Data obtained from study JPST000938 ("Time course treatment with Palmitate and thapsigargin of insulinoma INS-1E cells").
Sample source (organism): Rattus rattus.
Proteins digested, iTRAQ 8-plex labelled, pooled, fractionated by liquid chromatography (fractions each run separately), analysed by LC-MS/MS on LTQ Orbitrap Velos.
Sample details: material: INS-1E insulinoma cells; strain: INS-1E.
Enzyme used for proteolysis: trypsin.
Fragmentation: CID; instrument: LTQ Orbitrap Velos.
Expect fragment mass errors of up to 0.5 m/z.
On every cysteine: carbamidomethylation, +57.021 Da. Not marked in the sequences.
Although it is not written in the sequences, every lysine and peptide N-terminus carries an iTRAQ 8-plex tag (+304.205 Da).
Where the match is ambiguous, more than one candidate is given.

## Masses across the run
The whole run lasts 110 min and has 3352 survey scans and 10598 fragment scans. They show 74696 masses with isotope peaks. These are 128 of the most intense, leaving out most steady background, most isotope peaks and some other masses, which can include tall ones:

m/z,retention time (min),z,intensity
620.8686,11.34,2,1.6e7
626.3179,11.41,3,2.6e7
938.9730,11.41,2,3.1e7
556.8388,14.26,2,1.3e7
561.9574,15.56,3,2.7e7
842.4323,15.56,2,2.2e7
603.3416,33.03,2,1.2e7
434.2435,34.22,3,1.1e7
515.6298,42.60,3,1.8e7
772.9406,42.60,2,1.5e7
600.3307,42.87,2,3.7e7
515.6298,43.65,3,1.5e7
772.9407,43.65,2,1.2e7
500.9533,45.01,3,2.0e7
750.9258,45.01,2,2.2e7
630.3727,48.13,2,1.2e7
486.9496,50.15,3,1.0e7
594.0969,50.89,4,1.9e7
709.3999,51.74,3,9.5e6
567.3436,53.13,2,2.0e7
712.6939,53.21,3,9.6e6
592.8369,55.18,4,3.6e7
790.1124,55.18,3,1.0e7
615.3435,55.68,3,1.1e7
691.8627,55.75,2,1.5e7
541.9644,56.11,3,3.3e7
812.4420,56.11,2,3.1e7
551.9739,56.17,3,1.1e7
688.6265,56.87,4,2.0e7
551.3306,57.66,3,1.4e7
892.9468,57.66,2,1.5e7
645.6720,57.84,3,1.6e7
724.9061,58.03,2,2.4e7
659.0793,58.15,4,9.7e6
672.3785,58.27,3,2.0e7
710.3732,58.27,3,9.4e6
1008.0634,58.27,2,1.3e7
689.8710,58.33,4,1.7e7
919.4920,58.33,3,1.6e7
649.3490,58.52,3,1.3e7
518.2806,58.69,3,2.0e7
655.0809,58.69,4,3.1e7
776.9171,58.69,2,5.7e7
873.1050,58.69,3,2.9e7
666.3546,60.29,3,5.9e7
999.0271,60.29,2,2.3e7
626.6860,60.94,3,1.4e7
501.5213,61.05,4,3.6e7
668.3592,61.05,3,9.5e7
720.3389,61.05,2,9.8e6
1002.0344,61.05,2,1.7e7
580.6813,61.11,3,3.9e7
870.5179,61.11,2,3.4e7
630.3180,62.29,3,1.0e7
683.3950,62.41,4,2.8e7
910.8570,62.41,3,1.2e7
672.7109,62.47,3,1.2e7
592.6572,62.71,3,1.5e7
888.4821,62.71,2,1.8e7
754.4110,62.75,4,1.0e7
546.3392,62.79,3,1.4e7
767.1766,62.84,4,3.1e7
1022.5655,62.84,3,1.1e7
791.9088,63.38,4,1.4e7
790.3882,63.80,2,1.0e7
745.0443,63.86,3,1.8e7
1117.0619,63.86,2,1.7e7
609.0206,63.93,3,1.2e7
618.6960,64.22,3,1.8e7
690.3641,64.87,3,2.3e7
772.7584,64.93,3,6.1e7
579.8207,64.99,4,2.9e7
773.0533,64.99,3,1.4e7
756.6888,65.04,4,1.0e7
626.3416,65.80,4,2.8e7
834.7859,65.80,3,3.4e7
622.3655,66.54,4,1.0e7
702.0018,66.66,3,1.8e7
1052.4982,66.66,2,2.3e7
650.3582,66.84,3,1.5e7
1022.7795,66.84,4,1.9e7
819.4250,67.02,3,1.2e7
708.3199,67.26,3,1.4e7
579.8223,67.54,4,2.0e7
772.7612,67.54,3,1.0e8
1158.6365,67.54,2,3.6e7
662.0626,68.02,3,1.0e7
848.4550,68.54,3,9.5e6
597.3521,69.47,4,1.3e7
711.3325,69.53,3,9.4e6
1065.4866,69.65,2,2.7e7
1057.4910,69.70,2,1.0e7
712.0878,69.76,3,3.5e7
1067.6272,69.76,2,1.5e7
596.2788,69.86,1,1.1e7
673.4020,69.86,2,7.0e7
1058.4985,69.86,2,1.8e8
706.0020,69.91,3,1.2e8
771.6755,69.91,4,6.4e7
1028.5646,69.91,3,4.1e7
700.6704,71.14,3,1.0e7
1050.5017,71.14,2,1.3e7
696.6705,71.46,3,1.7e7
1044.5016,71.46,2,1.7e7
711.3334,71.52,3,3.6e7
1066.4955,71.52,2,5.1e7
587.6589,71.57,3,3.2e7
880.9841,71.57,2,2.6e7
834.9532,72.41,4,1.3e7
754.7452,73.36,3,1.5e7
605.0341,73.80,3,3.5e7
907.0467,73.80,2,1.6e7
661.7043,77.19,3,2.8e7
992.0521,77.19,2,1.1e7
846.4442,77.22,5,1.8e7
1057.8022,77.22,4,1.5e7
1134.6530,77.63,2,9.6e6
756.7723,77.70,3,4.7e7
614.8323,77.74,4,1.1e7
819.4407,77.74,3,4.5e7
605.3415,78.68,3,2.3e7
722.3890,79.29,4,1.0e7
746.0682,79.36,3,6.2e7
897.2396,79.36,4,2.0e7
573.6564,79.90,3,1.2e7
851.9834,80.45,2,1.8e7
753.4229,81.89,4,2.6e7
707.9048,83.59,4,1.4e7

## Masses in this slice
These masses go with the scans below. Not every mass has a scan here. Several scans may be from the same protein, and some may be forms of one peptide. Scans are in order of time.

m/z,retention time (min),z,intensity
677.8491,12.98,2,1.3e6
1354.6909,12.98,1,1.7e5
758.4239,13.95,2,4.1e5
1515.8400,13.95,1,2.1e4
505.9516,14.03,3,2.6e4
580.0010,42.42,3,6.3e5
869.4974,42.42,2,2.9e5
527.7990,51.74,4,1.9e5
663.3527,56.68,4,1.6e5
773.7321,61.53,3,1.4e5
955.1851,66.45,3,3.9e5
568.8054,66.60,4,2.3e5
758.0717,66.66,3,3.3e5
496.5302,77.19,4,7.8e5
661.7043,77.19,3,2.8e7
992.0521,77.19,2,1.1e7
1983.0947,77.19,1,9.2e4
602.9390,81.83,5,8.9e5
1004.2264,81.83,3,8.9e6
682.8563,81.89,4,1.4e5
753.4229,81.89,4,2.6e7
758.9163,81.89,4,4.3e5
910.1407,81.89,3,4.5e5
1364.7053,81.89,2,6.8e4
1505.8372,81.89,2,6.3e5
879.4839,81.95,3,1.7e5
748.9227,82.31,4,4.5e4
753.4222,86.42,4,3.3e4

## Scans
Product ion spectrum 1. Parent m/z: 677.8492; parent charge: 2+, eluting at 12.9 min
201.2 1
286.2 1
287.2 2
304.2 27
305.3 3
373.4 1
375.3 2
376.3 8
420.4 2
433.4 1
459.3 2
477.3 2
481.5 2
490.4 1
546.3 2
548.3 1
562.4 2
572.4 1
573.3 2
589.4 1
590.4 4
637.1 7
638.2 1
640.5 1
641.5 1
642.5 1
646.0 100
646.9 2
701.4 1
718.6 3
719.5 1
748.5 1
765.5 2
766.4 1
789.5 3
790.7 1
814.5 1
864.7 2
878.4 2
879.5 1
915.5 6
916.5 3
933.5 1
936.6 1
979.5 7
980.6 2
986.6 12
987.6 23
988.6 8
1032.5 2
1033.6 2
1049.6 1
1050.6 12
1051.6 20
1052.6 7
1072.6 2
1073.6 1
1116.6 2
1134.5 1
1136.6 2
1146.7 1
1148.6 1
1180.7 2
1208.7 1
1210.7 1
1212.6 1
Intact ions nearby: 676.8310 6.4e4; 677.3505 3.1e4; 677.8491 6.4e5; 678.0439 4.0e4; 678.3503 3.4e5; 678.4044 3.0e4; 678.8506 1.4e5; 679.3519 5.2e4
Leading candidate: ATLQAM(+15.99)DER, firm
From: Kynurenine--oxoglutarate transaminase 1 (Kyat1, Q08415, Rattus norvegicus)
Assignments: 304.2 (y2); 765.5 (y6); 878.4 (y7); 979.5 (y8); 376.3 (b1); 590.4 (b3); 718.6 (b4); 789.5 (b5); 1051.6 (b7); 459.3 (b2-18); 719.5 (b4 13C); 766.4 (y6 13C); 790.7 (b5 13C); 879.5 (y7 13C); 980.6 (y8 13C); 1052.6 (b7 13C)

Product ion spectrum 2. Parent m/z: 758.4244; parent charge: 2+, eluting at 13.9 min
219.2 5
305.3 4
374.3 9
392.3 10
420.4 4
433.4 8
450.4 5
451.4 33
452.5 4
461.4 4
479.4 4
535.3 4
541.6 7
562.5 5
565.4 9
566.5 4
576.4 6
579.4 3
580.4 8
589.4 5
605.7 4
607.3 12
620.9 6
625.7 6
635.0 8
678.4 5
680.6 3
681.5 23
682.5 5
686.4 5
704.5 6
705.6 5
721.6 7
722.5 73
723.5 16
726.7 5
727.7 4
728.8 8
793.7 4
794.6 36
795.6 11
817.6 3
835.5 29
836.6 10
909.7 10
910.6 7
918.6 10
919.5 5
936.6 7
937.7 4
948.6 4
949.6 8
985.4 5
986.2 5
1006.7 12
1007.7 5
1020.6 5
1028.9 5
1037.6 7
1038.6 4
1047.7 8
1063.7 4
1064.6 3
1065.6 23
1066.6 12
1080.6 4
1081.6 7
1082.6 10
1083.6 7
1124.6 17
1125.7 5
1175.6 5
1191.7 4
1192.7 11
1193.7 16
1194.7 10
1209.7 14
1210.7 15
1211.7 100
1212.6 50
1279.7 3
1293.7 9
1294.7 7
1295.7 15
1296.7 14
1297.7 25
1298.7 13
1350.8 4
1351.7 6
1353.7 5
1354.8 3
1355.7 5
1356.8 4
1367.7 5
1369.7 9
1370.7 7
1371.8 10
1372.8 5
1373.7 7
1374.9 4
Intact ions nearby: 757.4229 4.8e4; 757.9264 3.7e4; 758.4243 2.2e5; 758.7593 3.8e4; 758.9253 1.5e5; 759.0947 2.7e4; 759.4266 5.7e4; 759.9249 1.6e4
Leading candidate: SSQDITEK, firm
From: Remodeling and spacing factor 1 (Rsf1, D3ZGQ8, Rattus norvegicus)
Assignments: 580.4 (y2); 681.5 (y3); 794.6 (y4); 909.7 (y5); 1124.6 (y7); 392.3 (b1); 479.4 (b2); 722.5 (b4); 835.5 (b5); 936.6 (b6); 1065.6 (b7); 433.4 (y1-18); 562.5 (y2-18); 1020.6 (y6-17); 461.4 (b2-18); 589.4 (b3-18); 704.5 (b4-18); 817.6 (b5-18); 918.6 (b6-18); 1047.7 (b7-18); 579.4 (a3); 451.4 (y1 or a2); 682.5 (y3 13C); 723.5 (b4 13C); 795.6 (y4 13C); 836.6 (b5 13C); 910.6 (y5 13C); 937.7 (b6 13C); 1066.6 (b7 13C); 1125.7 (y7 13C)

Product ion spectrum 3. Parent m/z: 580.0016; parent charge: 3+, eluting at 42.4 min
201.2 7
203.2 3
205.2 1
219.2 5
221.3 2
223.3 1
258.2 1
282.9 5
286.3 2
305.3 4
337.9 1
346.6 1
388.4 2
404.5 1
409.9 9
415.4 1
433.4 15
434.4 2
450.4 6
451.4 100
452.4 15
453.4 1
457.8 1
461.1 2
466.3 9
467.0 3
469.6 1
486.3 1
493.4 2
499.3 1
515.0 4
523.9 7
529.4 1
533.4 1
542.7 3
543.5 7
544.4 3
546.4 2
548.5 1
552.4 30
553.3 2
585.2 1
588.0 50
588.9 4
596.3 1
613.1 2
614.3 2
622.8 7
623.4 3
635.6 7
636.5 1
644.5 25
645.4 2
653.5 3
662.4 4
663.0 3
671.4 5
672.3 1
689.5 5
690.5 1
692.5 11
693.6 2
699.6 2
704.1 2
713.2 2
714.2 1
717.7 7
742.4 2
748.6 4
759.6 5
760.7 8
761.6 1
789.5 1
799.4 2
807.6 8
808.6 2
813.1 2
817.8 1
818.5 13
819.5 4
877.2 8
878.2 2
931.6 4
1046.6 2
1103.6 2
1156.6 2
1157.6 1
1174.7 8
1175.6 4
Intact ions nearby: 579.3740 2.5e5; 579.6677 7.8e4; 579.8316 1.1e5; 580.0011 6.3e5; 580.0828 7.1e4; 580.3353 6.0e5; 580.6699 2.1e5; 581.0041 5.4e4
Leading candidate: QQQELDGALK, firm
From: STE20-like serine/threonine-protein kinase (Slk, O08815, Rattus norvegicus)
Assignments: 451.4 (y1); 282.9 (y2(2+)); 635.6 (y3); 692.5 (y4); 807.6 (y5); 461.1 (y6(2+)); 653.5 (y9(2+)); 433.4 (b1); 689.5 (b3); 818.5 (b4); 409.9 (b4(2+)); 931.6 (b5); 466.3 (b5(2+)); 523.9 (b6(2+)); 552.4 (b7(2+)); 1174.7 (b8); 588.0 (b8(2+)); 671.4 (b3-18); 644.5 (b9(2+) or y9-18(2+)); 434.4 (b1 13C); 452.4 (y1 13C); 636.5 (y3 13C); 672.3 (b3-18 13C); 690.5 (b3 13C); 693.6 (y4 13C); 808.6 (y5 13C); 819.5 (b4 13C); 1175.6 (b8 13C)

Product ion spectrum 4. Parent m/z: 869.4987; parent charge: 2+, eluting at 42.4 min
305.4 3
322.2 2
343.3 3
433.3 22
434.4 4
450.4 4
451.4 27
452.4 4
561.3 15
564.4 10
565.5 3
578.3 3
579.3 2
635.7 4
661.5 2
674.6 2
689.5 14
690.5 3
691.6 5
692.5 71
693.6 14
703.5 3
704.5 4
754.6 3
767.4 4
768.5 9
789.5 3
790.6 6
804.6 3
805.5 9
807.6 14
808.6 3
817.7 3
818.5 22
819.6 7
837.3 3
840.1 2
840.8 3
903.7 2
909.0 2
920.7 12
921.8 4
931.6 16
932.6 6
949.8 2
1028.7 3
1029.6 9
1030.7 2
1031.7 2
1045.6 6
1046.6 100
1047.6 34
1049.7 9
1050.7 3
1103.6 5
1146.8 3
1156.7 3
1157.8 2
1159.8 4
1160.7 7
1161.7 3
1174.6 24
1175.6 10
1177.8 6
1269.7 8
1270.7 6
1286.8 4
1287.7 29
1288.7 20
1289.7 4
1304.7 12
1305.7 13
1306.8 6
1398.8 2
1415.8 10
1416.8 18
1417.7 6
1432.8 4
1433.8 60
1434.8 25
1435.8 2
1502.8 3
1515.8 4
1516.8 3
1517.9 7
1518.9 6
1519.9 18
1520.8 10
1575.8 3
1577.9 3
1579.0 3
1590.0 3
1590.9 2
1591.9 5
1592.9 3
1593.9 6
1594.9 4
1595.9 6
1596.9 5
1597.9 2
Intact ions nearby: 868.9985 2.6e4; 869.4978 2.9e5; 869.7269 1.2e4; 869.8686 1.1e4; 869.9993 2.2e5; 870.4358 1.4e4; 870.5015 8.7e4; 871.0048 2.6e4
Same neutral mass as scan 3, at another charge and at about the same time. Recurring here: scan 3's b1, b3, b4, b5, b8, y1, y4 and y5.
Leading candidate: QQQELDGALK, firm
From: STE20-like serine/threonine-protein kinase (Slk, O08815, Rattus norvegicus)
Assignments: 451.4 (y1); 564.4 (y2); 692.5 (y4); 807.6 (y5); 920.7 (y6); 1049.7 (y7); 1177.8 (y8); 1305.7 (y9); 433.3 (b1); 561.3 (b2); 689.5 (b3); 818.5 (b4); 931.6 (b5); 1046.6 (b6); 1103.6 (b7); 1174.6 (b8); 1287.7 (b9); 674.6 (y4-18); 789.5 (y5-18); 1159.8 (y8-18); 1160.7 (y8-17); 1029.6 (b6-17); 1156.7 (b8-18); 1269.7 (b9-18); 661.5 (a3); 452.4 (y1 13C); 565.5 (y2 13C); 690.5 (b3 13C); 693.6 (y4 13C); 808.6 (y5 13C); 819.6 (b4 13C); 921.8 (y6 13C); 932.6 (b5 13C); 1030.7 (b6-17 13C); 1047.6 (b6 13C); 1050.7 (y7 13C); 1161.7 (y8-17 13C); 1175.6 (b8 13C); 1288.7 (b9 13C); 1306.8 (y9 13C)

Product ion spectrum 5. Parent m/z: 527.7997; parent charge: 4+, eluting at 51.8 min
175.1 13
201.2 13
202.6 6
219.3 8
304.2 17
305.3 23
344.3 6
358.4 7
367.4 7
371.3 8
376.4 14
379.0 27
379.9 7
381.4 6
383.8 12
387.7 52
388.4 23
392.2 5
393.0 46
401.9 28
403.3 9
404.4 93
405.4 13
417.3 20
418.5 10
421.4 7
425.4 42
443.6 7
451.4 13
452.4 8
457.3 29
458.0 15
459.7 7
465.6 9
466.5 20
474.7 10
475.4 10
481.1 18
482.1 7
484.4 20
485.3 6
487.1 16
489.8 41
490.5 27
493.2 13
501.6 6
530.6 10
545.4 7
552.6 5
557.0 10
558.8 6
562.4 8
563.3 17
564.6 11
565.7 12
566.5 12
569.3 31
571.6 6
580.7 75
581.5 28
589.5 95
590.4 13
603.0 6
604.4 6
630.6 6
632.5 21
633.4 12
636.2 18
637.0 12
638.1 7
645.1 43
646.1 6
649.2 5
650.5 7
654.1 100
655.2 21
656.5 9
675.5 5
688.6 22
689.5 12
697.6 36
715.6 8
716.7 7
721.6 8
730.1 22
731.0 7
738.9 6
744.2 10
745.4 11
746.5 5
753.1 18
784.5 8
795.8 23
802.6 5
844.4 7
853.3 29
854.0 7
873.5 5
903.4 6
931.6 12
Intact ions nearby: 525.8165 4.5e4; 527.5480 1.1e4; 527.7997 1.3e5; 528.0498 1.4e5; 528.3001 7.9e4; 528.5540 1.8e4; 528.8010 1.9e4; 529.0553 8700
Leading candidate: VDLT(-18.01)SEQAEKLER, tentative / VDLTS(-18.01)EQAEKLER, speculative
Localization is not certain.
From: Family with sequence similarity 98, member B (Fam98b, D4AE02, Rattus norvegicus)
Assignments for the first candidate: 175.1 (y1); 304.2 (y2); 417.3 (y3); 425.4 (y4(2+)); 489.8 (y5(2+)); 589.5 (y7(2+)); 654.1 (y8(2+)); 697.6 (y9(2+)); 738.9 (y10(2+)); 795.8 (y11(2+)); 853.3 (y12(2+)); 569.3 (y12(3+)); 404.4 (b1); 632.5 (b3); 715.6 (b4); 802.6 (b5); 931.6 (b6); 466.5 (b6(2+)); 530.6 (b7(2+)); 565.7 (b8(2+)); 784.5 (b5-18); 604.4 (a3); 405.4 (b1 13C)

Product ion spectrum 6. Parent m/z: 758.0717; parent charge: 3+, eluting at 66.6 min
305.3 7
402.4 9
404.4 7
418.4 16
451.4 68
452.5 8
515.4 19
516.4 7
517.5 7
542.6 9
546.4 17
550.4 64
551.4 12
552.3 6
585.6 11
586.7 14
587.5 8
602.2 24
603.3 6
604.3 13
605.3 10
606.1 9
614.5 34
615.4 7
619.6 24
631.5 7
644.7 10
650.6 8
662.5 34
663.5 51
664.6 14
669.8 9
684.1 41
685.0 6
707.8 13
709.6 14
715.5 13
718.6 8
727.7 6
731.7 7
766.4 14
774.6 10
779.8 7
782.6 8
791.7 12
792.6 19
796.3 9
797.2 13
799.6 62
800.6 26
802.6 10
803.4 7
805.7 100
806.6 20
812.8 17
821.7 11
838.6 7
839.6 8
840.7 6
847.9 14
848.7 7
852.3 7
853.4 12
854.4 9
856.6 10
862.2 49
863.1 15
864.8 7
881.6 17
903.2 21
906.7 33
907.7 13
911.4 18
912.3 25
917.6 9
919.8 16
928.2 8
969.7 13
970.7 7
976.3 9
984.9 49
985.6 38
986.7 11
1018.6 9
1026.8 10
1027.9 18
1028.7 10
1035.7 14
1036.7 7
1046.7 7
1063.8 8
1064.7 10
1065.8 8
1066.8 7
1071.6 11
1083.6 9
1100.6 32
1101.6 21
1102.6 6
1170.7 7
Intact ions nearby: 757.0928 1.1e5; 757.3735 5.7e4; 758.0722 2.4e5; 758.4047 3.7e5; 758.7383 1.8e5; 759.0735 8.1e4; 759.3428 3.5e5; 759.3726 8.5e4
Leading candidate: LQYFEDHENEIVK, firm
From: IQ motif containing GTPase activating protein 2 (Iqgap2, A0A8I6AM38, Rattus norvegicus)
Assignments: 451.4 (y1); 550.4 (y2); 663.5 (y3); 792.6 (y4); 906.7 (y5); 1035.7 (y6); 644.7 (y8(2+)); 782.6 (y10(2+)); 928.2 (y12(2+)); 418.4 (b1); 546.4 (b2); 709.6 (b3); 856.6 (b4); 1100.6 (b6); 619.6 (b7(2+)); 684.1 (b8(2+)); 805.7 (b10(2+)); 862.2 (b11(2+)); 838.6 (b4-18); 452.5 (y1 13C); 551.4 (y2 13C); 664.6 (y3 13C); 907.7 (y5 13C); 1036.7 (y6 13C); 1101.6 (b6 13C)

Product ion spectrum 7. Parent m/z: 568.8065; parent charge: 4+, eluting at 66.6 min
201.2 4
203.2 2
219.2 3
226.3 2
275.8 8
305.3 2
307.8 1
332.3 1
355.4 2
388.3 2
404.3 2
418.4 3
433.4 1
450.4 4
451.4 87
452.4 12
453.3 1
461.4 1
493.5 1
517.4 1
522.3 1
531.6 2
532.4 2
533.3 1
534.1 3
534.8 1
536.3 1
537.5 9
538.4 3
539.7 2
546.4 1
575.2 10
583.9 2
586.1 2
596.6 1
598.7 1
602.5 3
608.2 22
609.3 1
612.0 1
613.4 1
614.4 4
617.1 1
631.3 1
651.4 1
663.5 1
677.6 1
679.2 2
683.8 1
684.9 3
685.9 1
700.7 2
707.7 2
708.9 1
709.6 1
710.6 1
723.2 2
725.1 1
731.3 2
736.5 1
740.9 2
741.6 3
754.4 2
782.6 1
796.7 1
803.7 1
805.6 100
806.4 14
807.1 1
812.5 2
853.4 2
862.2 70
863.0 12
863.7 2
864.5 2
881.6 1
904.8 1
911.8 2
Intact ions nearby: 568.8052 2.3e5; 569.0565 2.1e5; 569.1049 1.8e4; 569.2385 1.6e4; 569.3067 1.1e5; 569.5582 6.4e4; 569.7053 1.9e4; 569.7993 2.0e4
Same neutral mass as scan 6, in a different charge state and at about the same time. The peaks in common include scan 6's b1, b10(2+), b11(2+) and y1.
Leading candidate: LQYFEDHENEIVK, firm
From: IQ motif containing GTPase activating protein 2 (Iqgap2, A0A8I6AM38, Rattus norvegicus)
Assignments: 451.4 (y1); 275.8 (y2(2+)); 418.4 (b1); 805.6 (b10(2+)); 862.2 (b11(2+)); 911.8 (b12(2+)); 532.4 (y2-18); 452.4 (y1 13C)

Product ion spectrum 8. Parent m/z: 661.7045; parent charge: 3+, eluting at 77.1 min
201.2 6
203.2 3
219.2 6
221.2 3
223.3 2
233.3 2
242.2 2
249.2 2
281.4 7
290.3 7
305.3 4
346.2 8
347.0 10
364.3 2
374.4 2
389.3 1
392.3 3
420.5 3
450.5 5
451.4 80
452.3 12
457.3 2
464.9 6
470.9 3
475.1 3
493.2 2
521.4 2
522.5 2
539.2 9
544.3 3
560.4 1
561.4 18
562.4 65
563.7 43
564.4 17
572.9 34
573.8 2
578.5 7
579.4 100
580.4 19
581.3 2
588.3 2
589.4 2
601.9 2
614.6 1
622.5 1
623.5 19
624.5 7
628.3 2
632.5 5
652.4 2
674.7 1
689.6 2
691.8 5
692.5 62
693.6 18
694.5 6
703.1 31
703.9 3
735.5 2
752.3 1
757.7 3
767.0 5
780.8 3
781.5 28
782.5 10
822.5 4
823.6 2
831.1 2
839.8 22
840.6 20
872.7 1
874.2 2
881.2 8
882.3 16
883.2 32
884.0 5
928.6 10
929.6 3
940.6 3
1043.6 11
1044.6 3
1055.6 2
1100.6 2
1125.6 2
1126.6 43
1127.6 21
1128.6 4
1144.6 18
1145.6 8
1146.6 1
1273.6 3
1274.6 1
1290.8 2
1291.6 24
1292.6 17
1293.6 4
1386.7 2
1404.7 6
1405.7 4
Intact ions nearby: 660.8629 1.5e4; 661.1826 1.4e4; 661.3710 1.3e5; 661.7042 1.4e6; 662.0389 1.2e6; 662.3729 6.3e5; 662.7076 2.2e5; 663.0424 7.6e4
Leading candidate: SFIEFDTFIQK, firm
From: Vesicle-trafficking protein SEC22b (Sec22b, Q4KM74, Rattus norvegicus)
Assignments: 451.4 (y1); 579.4 (y2); 290.3 (y2(2+)); 692.5 (y3); 347.0 (y3(2+)); 940.6 (y5); 470.9 (y5(2+)); 1055.6 (y6); 601.9 (y7(2+)); 392.3 (b1); 539.2 (b2); 652.4 (b3); 781.5 (b4); 928.6 (b5); 464.9 (b5(2+)); 1043.6 (b6); 1144.6 (b7); 572.9 (b7(2+)); 1291.6 (b8); 1404.7 (b9); 703.1 (b9(2+)); 767.0 (b10(2+)); 561.4 (y2-18); 562.4 (y2-17); 822.5 (y4-17); 521.4 (b2-18); 1126.6 (b7-18); 563.7 (b7-18(2+)); 364.3 (a1); 452.3 (y1 13C); 580.4 (y2 13C); 693.6 (y3 13C); 782.5 (b4 13C); 823.6 (y4-17 13C); 929.6 (b5 13C); 1044.6 (b6 13C); 1127.6 (b7-18 13C); 1145.6 (b7 13C); 1292.6 (b8 13C); 1405.7 (b9 13C)

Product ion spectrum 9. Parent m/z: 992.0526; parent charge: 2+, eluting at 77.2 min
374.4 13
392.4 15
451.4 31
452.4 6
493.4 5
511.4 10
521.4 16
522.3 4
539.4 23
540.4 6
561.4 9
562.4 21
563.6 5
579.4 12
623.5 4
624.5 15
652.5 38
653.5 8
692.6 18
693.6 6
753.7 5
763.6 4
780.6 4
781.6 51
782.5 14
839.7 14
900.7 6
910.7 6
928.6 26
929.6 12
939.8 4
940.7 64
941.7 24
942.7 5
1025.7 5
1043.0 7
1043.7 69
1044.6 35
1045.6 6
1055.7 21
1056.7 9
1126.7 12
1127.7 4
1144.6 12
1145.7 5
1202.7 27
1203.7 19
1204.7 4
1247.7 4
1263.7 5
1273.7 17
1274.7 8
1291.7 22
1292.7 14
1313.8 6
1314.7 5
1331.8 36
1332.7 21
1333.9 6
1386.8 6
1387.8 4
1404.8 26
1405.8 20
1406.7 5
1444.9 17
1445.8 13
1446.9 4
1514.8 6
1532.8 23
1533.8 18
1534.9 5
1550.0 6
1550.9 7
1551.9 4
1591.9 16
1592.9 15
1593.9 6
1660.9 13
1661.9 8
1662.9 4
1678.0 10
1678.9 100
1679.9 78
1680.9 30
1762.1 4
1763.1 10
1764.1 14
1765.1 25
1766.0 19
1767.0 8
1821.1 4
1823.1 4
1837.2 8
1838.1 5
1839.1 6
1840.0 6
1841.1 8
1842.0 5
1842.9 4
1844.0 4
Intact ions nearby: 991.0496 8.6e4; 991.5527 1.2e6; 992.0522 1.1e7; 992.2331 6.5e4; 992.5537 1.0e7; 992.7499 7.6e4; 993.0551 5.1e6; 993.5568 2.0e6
Same neutral mass as scan 8, at another charge and at about the same time. Shared peaks include that scan's b7, b8, b9, y1, y2, y3, y5 and y6.
Leading candidate: SFIEFDTFIQK, firm
From: Vesicle-trafficking protein SEC22b (Sec22b, Q4KM74, Rattus norvegicus)
Assignments: 451.4 (y1); 579.4 (y2); 692.6 (y3); 839.7 (y4); 940.7 (y5); 1055.7 (y6); 1202.7 (y7); 1331.8 (y8); 1444.9 (y9); 1591.9 (y10); 392.4 (b1); 539.4 (b2); 652.5 (b3); 781.6 (b4); 928.6 (b5); 1043.7 (b6); 1144.6 (b7); 1291.7 (b8); 1404.8 (b9); 1532.8 (b10); 561.4 (y2-18); 562.4 (y2-17); 1313.8 (y8-18); 521.4 (b2-18); 763.6 (b4-18); 910.7 (b5-18); 1025.7 (b6-18); 1126.7 (b7-18); 1273.7 (b8-18); 1386.8 (b9-18); 1514.8 (b10-18); 511.4 (a2); 624.5 (a3); 753.7 (a4); 900.7 (a5); 1263.7 (a8); 452.4 (y1 13C); 522.3 (b2-18 13C); 540.4 (b2 13C); 563.6 (y2-17 13C); 653.5 (b3 13C); 693.6 (y3 13C); 782.5 (b4 13C); 929.6 (b5 13C); 941.7 (y5 13C); 1044.6 (b6 13C); 1056.7 (y6 13C); 1145.7 (b7 13C); 1203.7 (y7 13C); 1274.7 (b8-18 13C); 1292.7 (b8 13C); 1332.7 (y8 13C); 1387.8 (b9-18 13C); 1405.8 (b9 13C); 1445.8 (y9 13C); 1533.8 (b10 13C); 1592.9 (y10 13C)

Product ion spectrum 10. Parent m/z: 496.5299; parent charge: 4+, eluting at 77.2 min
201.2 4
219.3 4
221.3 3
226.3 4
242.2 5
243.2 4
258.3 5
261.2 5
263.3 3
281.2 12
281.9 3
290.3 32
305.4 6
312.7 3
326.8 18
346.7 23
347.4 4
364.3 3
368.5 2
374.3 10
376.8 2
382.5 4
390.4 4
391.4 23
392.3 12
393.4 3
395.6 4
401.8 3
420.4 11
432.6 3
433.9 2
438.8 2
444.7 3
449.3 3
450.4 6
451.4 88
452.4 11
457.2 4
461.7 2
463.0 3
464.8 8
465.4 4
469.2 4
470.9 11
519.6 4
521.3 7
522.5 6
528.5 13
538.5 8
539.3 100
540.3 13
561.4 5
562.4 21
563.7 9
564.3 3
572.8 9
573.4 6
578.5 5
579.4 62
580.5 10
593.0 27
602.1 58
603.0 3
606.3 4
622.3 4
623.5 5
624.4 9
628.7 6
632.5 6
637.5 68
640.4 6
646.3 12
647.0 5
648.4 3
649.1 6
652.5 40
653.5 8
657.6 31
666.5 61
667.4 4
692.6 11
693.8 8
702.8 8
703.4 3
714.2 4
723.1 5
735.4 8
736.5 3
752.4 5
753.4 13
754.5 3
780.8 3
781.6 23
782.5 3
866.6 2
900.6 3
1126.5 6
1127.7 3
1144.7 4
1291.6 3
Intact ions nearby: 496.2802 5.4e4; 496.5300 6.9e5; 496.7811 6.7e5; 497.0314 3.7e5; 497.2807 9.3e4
The same neutral mass as scan 9, in a different charge state and at about the same time. The peaks in common include that scan's b2, b3, b4, b7, y1, y2 and y3.
Leading candidate: SFIEFDTFIQK, firm
From: Vesicle-trafficking protein SEC22b (Sec22b, Q4KM74, Rattus norvegicus)
Assignments: 451.4 (y1); 579.4 (y2); 290.3 (y2(2+)); 692.6 (y3); 346.7 (y3(2+)); 420.4 (y4(2+)); 470.9 (y5(2+)); 528.5 (y6(2+)); 602.1 (y7(2+)); 666.5 (y8(2+)); 723.1 (y9(2+)); 539.3 (b2); 652.5 (b3); 326.8 (b3(2+)); 781.6 (b4); 391.4 (b4(2+)); 464.8 (b5(2+)); 1144.7 (b7); 572.8 (b7(2+)); 646.3 (b8(2+)); 702.8 (b9(2+)); 562.4 (y2-17); 593.0 (y7-18(2+)); 657.6 (y8-18(2+)); 637.5 (b8-18(2+)); 364.3 (a1); 624.4 (a3); 753.4 (a4); 452.4 (y1 13C); 540.3 (b2 13C); 580.5 (y2 13C); 653.5 (b3 13C); 782.5 (b4 13C)

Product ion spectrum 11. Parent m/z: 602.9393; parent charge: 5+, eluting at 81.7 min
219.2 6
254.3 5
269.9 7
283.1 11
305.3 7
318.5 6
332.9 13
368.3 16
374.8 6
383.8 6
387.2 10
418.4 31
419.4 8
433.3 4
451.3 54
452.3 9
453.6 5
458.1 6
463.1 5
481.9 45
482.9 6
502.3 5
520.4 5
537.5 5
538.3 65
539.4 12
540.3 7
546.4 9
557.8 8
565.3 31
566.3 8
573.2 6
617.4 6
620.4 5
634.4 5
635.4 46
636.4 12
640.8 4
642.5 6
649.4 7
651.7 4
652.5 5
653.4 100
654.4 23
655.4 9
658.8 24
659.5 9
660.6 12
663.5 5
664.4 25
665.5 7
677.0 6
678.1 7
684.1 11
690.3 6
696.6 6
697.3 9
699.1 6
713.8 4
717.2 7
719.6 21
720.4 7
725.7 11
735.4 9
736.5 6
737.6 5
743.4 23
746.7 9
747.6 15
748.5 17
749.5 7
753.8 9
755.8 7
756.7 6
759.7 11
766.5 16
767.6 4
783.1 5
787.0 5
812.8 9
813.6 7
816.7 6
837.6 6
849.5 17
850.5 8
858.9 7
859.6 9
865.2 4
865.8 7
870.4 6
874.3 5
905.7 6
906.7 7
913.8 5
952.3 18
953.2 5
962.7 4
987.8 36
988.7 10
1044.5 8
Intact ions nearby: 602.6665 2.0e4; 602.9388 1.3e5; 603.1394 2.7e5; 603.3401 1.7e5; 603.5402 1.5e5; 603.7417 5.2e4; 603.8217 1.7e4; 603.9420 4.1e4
Leading candidate: IM(+15.99)VANIEEVLQRGEALSALDSK, firm
From: Vesicle-trafficking protein SEC22b (Sec22b, Q4KM74, Rattus norvegicus)
Assignments: 451.3 (y1); 538.3 (y2); 653.4 (y3); 766.5 (y4); 837.6 (y5); 759.7 (y18(3+)); 418.4 (b1); 565.3 (b2); 664.4 (b3); 332.9 (b3(2+)); 735.4 (b4); 849.5 (b5); 962.7 (b6); 481.9 (b6(2+)); 660.6 (b9(2+)); 987.8 (b15(2+)); 1044.5 (b16(2+)); 520.4 (y2-18); 748.5 (y4-18); 952.3 (b14(2+) or y15-17(2+)); 419.4 (b1 13C); 452.3 (y1 13C); 539.4 (y2 13C); 566.3 (b2 13C); 654.4 (y3 13C); 665.5 (b3 13C); 767.6 (y4 13C); 850.5 (b5 13C)

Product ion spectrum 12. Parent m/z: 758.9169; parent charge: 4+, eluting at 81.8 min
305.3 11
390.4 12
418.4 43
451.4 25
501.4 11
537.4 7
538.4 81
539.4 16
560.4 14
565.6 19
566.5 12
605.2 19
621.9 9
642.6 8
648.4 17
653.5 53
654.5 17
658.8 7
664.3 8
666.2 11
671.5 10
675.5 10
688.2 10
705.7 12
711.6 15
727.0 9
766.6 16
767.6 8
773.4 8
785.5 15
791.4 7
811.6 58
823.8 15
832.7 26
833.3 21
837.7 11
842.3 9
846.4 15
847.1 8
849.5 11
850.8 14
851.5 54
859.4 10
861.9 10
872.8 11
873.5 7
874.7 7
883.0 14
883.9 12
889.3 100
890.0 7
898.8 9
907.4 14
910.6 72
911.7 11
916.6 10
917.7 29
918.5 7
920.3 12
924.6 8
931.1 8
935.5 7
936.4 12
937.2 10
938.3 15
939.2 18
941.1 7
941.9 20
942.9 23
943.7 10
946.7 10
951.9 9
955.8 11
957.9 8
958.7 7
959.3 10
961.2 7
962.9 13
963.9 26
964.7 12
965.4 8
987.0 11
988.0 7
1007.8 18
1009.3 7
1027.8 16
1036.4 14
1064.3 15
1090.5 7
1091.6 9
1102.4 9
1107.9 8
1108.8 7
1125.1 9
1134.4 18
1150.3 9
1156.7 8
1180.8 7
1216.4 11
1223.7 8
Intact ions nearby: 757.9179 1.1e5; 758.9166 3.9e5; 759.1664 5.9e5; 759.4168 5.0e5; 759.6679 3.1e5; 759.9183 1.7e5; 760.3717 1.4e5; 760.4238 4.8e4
Leading candidate: unknown

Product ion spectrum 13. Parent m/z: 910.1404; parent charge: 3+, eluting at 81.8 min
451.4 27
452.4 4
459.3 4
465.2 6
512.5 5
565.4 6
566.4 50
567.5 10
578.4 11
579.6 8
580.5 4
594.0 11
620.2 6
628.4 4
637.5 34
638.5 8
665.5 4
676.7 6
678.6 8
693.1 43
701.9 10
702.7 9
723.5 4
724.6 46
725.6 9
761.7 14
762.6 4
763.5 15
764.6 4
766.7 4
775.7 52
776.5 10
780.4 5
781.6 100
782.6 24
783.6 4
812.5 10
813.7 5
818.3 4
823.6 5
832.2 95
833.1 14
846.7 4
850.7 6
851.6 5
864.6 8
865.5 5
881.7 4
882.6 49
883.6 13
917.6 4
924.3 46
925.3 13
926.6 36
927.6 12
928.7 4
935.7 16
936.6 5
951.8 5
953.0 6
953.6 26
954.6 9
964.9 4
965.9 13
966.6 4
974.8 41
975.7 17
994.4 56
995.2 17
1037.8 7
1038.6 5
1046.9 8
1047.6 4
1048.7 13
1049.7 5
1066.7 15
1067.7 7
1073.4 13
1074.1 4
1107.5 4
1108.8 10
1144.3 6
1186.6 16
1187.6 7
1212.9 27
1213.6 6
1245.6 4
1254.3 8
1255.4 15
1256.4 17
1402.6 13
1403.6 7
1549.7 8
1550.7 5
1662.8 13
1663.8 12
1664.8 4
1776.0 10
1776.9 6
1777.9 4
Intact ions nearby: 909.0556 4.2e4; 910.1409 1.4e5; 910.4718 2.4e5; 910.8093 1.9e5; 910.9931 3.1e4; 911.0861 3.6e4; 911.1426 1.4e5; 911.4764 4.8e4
Leading candidate: CLSFNPYSEFILATGSADK, firm
From: Histone-binding protein RBBP7 (Rbbp7, Q71UF4, Rattus norvegicus)
Assignments: 451.4 (y1); 566.4 (y2); 637.5 (y3); 724.6 (y4); 781.6 (y5); 882.6 (y6); 953.6 (y7); 1066.7 (y8); 465.2 (b1); 578.4 (b2); 665.5 (b3); 812.5 (b4); 926.6 (b5); 1186.6 (b7); 594.0 (b7(2+)); 701.9 (b9(2+)); 1549.7 (b10); 775.7 (b10(2+)); 1662.8 (b11); 832.2 (b11(2+)); 1776.0 (b12); 924.3 (b13(2+)); 974.8 (b14(2+)); 1046.9 (b16(2+)); 864.6 (y6-18); 935.7 (y7-18); 1048.7 (y8-18); 693.1 (b9-18(2+)); 994.4 (b15-18(2+)); 1073.4 (b17-18(2+)); 452.4 (y1 13C); 567.5 (y2 13C); 638.5 (y3 13C); 725.6 (y4 13C); 782.6 (y5 13C); 883.6 (y6 13C); 927.6 (b5 13C); 954.6 (y7 13C); 1067.7 (y8 13C); 1187.6 (b7 13C); 1550.7 (b10 13C); 1663.8 (b11 13C); 1776.9 (b12 13C)

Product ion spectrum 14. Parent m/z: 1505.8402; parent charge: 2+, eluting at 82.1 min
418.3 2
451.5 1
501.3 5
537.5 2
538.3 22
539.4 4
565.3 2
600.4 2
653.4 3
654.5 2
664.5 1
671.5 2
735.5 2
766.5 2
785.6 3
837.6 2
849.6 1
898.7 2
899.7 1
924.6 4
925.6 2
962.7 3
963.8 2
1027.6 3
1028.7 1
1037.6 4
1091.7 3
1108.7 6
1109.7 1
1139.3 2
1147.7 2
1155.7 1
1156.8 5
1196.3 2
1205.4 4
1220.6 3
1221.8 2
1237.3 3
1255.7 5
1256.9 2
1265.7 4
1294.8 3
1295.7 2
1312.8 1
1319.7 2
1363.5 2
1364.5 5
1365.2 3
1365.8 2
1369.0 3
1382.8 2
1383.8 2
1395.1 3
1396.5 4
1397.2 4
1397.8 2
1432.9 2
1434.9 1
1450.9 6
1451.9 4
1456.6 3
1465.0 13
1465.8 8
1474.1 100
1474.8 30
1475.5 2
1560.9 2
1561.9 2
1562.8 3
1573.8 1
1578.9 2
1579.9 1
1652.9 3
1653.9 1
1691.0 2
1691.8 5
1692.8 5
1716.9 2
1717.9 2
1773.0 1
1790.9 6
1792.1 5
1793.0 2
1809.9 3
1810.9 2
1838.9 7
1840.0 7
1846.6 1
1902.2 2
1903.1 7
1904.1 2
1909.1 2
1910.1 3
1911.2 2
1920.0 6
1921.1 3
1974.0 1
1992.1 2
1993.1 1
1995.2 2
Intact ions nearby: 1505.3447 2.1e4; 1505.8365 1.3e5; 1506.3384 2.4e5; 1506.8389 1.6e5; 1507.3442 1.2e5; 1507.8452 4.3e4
Same neutral mass as scan 11, at another charge and at about the same time. The peaks in common include that scan's b6, y2 and y3.
Leading candidate: IM(+15.99)VANIEEVLQRGEALSALDSK, firm
From: Vesicle-trafficking protein SEC22b (Sec22b, Q4KM74, Rattus norvegicus)
Assignments: 538.3 (y2); 653.4 (y3); 924.6 (y6); 1037.6 (y7); 1108.7 (y8); 1294.8 (y10); 1450.9 (y11); 1691.8 (y13); 1790.9 (y14); 1920.0 (y15); 962.7 (b6); 1716.9 (b12); 539.4 (y2 13C); 925.6 (y6 13C); 963.8 (b6 13C); 1109.7 (y8 13C); 1295.7 (y10 13C); 1451.9 (y11 13C); 1692.8 (y13 13C); 1717.9 (b12 13C); 1792.1 (y14 13C); 1921.1 (y15 13C)

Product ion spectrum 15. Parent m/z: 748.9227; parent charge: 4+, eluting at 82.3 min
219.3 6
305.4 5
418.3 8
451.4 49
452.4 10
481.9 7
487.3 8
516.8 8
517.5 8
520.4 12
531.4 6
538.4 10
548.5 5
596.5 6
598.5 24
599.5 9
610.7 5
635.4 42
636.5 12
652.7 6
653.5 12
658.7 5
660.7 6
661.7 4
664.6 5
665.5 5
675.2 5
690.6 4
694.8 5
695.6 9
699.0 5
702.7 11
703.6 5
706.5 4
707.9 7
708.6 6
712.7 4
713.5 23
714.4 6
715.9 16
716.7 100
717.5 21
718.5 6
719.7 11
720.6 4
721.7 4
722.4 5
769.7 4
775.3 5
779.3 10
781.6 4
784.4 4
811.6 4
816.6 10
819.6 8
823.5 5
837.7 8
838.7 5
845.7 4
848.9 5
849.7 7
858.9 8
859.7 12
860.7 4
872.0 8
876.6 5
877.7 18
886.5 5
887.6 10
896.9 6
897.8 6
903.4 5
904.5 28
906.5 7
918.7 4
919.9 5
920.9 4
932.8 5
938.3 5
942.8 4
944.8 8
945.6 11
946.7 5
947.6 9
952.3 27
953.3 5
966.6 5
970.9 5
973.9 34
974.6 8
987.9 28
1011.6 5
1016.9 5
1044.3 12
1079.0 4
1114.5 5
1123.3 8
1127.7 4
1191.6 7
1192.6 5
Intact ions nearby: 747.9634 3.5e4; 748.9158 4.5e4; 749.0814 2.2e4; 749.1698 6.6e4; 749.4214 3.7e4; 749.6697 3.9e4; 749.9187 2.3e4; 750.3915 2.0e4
Leading candidate: unassigned

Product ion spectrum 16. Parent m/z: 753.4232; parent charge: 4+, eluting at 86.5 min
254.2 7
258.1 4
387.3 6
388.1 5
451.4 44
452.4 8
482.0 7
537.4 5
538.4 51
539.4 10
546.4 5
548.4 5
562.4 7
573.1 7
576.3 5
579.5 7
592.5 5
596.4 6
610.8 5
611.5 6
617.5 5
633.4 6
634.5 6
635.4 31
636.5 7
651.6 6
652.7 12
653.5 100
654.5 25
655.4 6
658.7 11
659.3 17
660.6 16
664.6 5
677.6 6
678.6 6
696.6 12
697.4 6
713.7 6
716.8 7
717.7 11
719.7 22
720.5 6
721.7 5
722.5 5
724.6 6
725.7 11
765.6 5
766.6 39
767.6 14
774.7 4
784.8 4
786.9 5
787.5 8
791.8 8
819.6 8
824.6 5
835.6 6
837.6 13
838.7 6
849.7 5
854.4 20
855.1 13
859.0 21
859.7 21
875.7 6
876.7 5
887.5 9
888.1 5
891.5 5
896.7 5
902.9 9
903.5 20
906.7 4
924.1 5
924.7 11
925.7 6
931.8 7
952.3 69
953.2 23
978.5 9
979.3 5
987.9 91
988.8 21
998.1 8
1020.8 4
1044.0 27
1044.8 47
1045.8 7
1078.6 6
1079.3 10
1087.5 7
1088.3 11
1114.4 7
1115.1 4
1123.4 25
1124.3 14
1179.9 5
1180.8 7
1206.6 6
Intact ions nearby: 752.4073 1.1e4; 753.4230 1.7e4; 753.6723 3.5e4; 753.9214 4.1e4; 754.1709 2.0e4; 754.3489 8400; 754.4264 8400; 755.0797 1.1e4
The same neutral mass as scan 14, at another charge, but 4 min later. Shared peaks include scan 14's y2, y3 and y6.
Leading candidate: IM(+15.99)VANIEEVLQRGEALSALDSK, firm
From: Vesicle-trafficking protein SEC22b (Sec22b, Q4KM74, Rattus norvegicus)
Assignments: 451.4 (y1); 538.4 (y2); 653.5 (y3); 766.6 (y4); 837.6 (y5); 924.7 (y6); 664.6 (b3); 849.7 (b5); 859.0 (b12(2+)); 952.3 (b14(2+)); 987.9 (b15(2+)); 1044.0 (b16(2+)); 1123.4 (b18(2+)); 1179.9 (b19(2+)); 819.6 (y5-18); 537.4 (a2); 452.4 (y1 13C); 539.4 (y2 13C); 654.5 (y3 13C); 767.6 (y4 13C); 838.7 (y5 13C); 925.7 (y6 13C)

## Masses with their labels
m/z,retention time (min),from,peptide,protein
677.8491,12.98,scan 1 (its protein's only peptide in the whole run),ATLQAM(+15.99)DER,Kyat1 (rests on one peptide)
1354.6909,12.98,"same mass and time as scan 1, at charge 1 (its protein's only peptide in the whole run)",ATLQAM(+15.99)DER,Kyat1 (rests on one peptide)
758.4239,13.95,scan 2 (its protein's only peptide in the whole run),SSQDITEK,Rsf1 (rests on one peptide)
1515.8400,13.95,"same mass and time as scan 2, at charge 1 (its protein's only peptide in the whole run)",SSQDITEK,Rsf1 (rests on one peptide)
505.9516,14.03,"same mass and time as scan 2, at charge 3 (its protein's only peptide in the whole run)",SSQDITEK,Rsf1 (rests on one peptide)
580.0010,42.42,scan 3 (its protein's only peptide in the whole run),QQQELDGALK,Slk (rests on one peptide)
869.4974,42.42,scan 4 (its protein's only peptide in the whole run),QQQELDGALK,Slk (rests on one peptide)
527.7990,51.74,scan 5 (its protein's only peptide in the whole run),VDLT(-18.01)SEQAEKLER (site uncertain),Fam98b (rests on one peptide)
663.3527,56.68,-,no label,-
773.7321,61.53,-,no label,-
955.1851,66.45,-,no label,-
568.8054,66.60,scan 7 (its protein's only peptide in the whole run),LQYFEDHENEIVK,Iqgap2 (rests on one peptide)
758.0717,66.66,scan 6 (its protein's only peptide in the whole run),LQYFEDHENEIVK,Iqgap2 (rests on one peptide)
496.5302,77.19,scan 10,SFIEFDTFIQK,Sec22b
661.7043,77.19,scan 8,SFIEFDTFIQK,Sec22b
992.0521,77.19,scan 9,SFIEFDTFIQK,Sec22b
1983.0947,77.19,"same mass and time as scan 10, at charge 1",SFIEFDTFIQK,Sec22b
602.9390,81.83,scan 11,IM(+15.99)VANIEEVLQRGEALSALDSK,Sec22b
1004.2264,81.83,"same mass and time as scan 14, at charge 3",IM(+15.99)VANIEEVLQRGEALSALDSK,Sec22b
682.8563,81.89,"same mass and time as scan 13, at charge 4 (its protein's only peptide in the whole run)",CLSFNPYSEFILATGSADK,Rbbp7 (rests on one peptide)
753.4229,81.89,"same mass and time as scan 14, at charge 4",IM(+15.99)VANIEEVLQRGEALSALDSK,Sec22b
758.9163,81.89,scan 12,no label,-
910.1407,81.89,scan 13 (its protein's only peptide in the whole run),CLSFNPYSEFILATGSADK,Rbbp7 (rests on one peptide)
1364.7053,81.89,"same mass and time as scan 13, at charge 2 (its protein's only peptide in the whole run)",CLSFNPYSEFILATGSADK,Rbbp7 (rests on one peptide)
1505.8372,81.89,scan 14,IM(+15.99)VANIEEVLQRGEALSALDSK,Sec22b
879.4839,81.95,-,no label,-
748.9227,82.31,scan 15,no label,-
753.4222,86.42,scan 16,IM(+15.99)VANIEEVLQRGEALSALDSK,Sec22b

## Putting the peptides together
- Scans 8, 9, 10, 11, 14 and 16: 2 peptides of Vesicle-trafficking protein SEC22b (Sec22b, Q4KM74, Rattus norvegicus). These scans cover residues 111-121 and 148-169 of its 215 residues.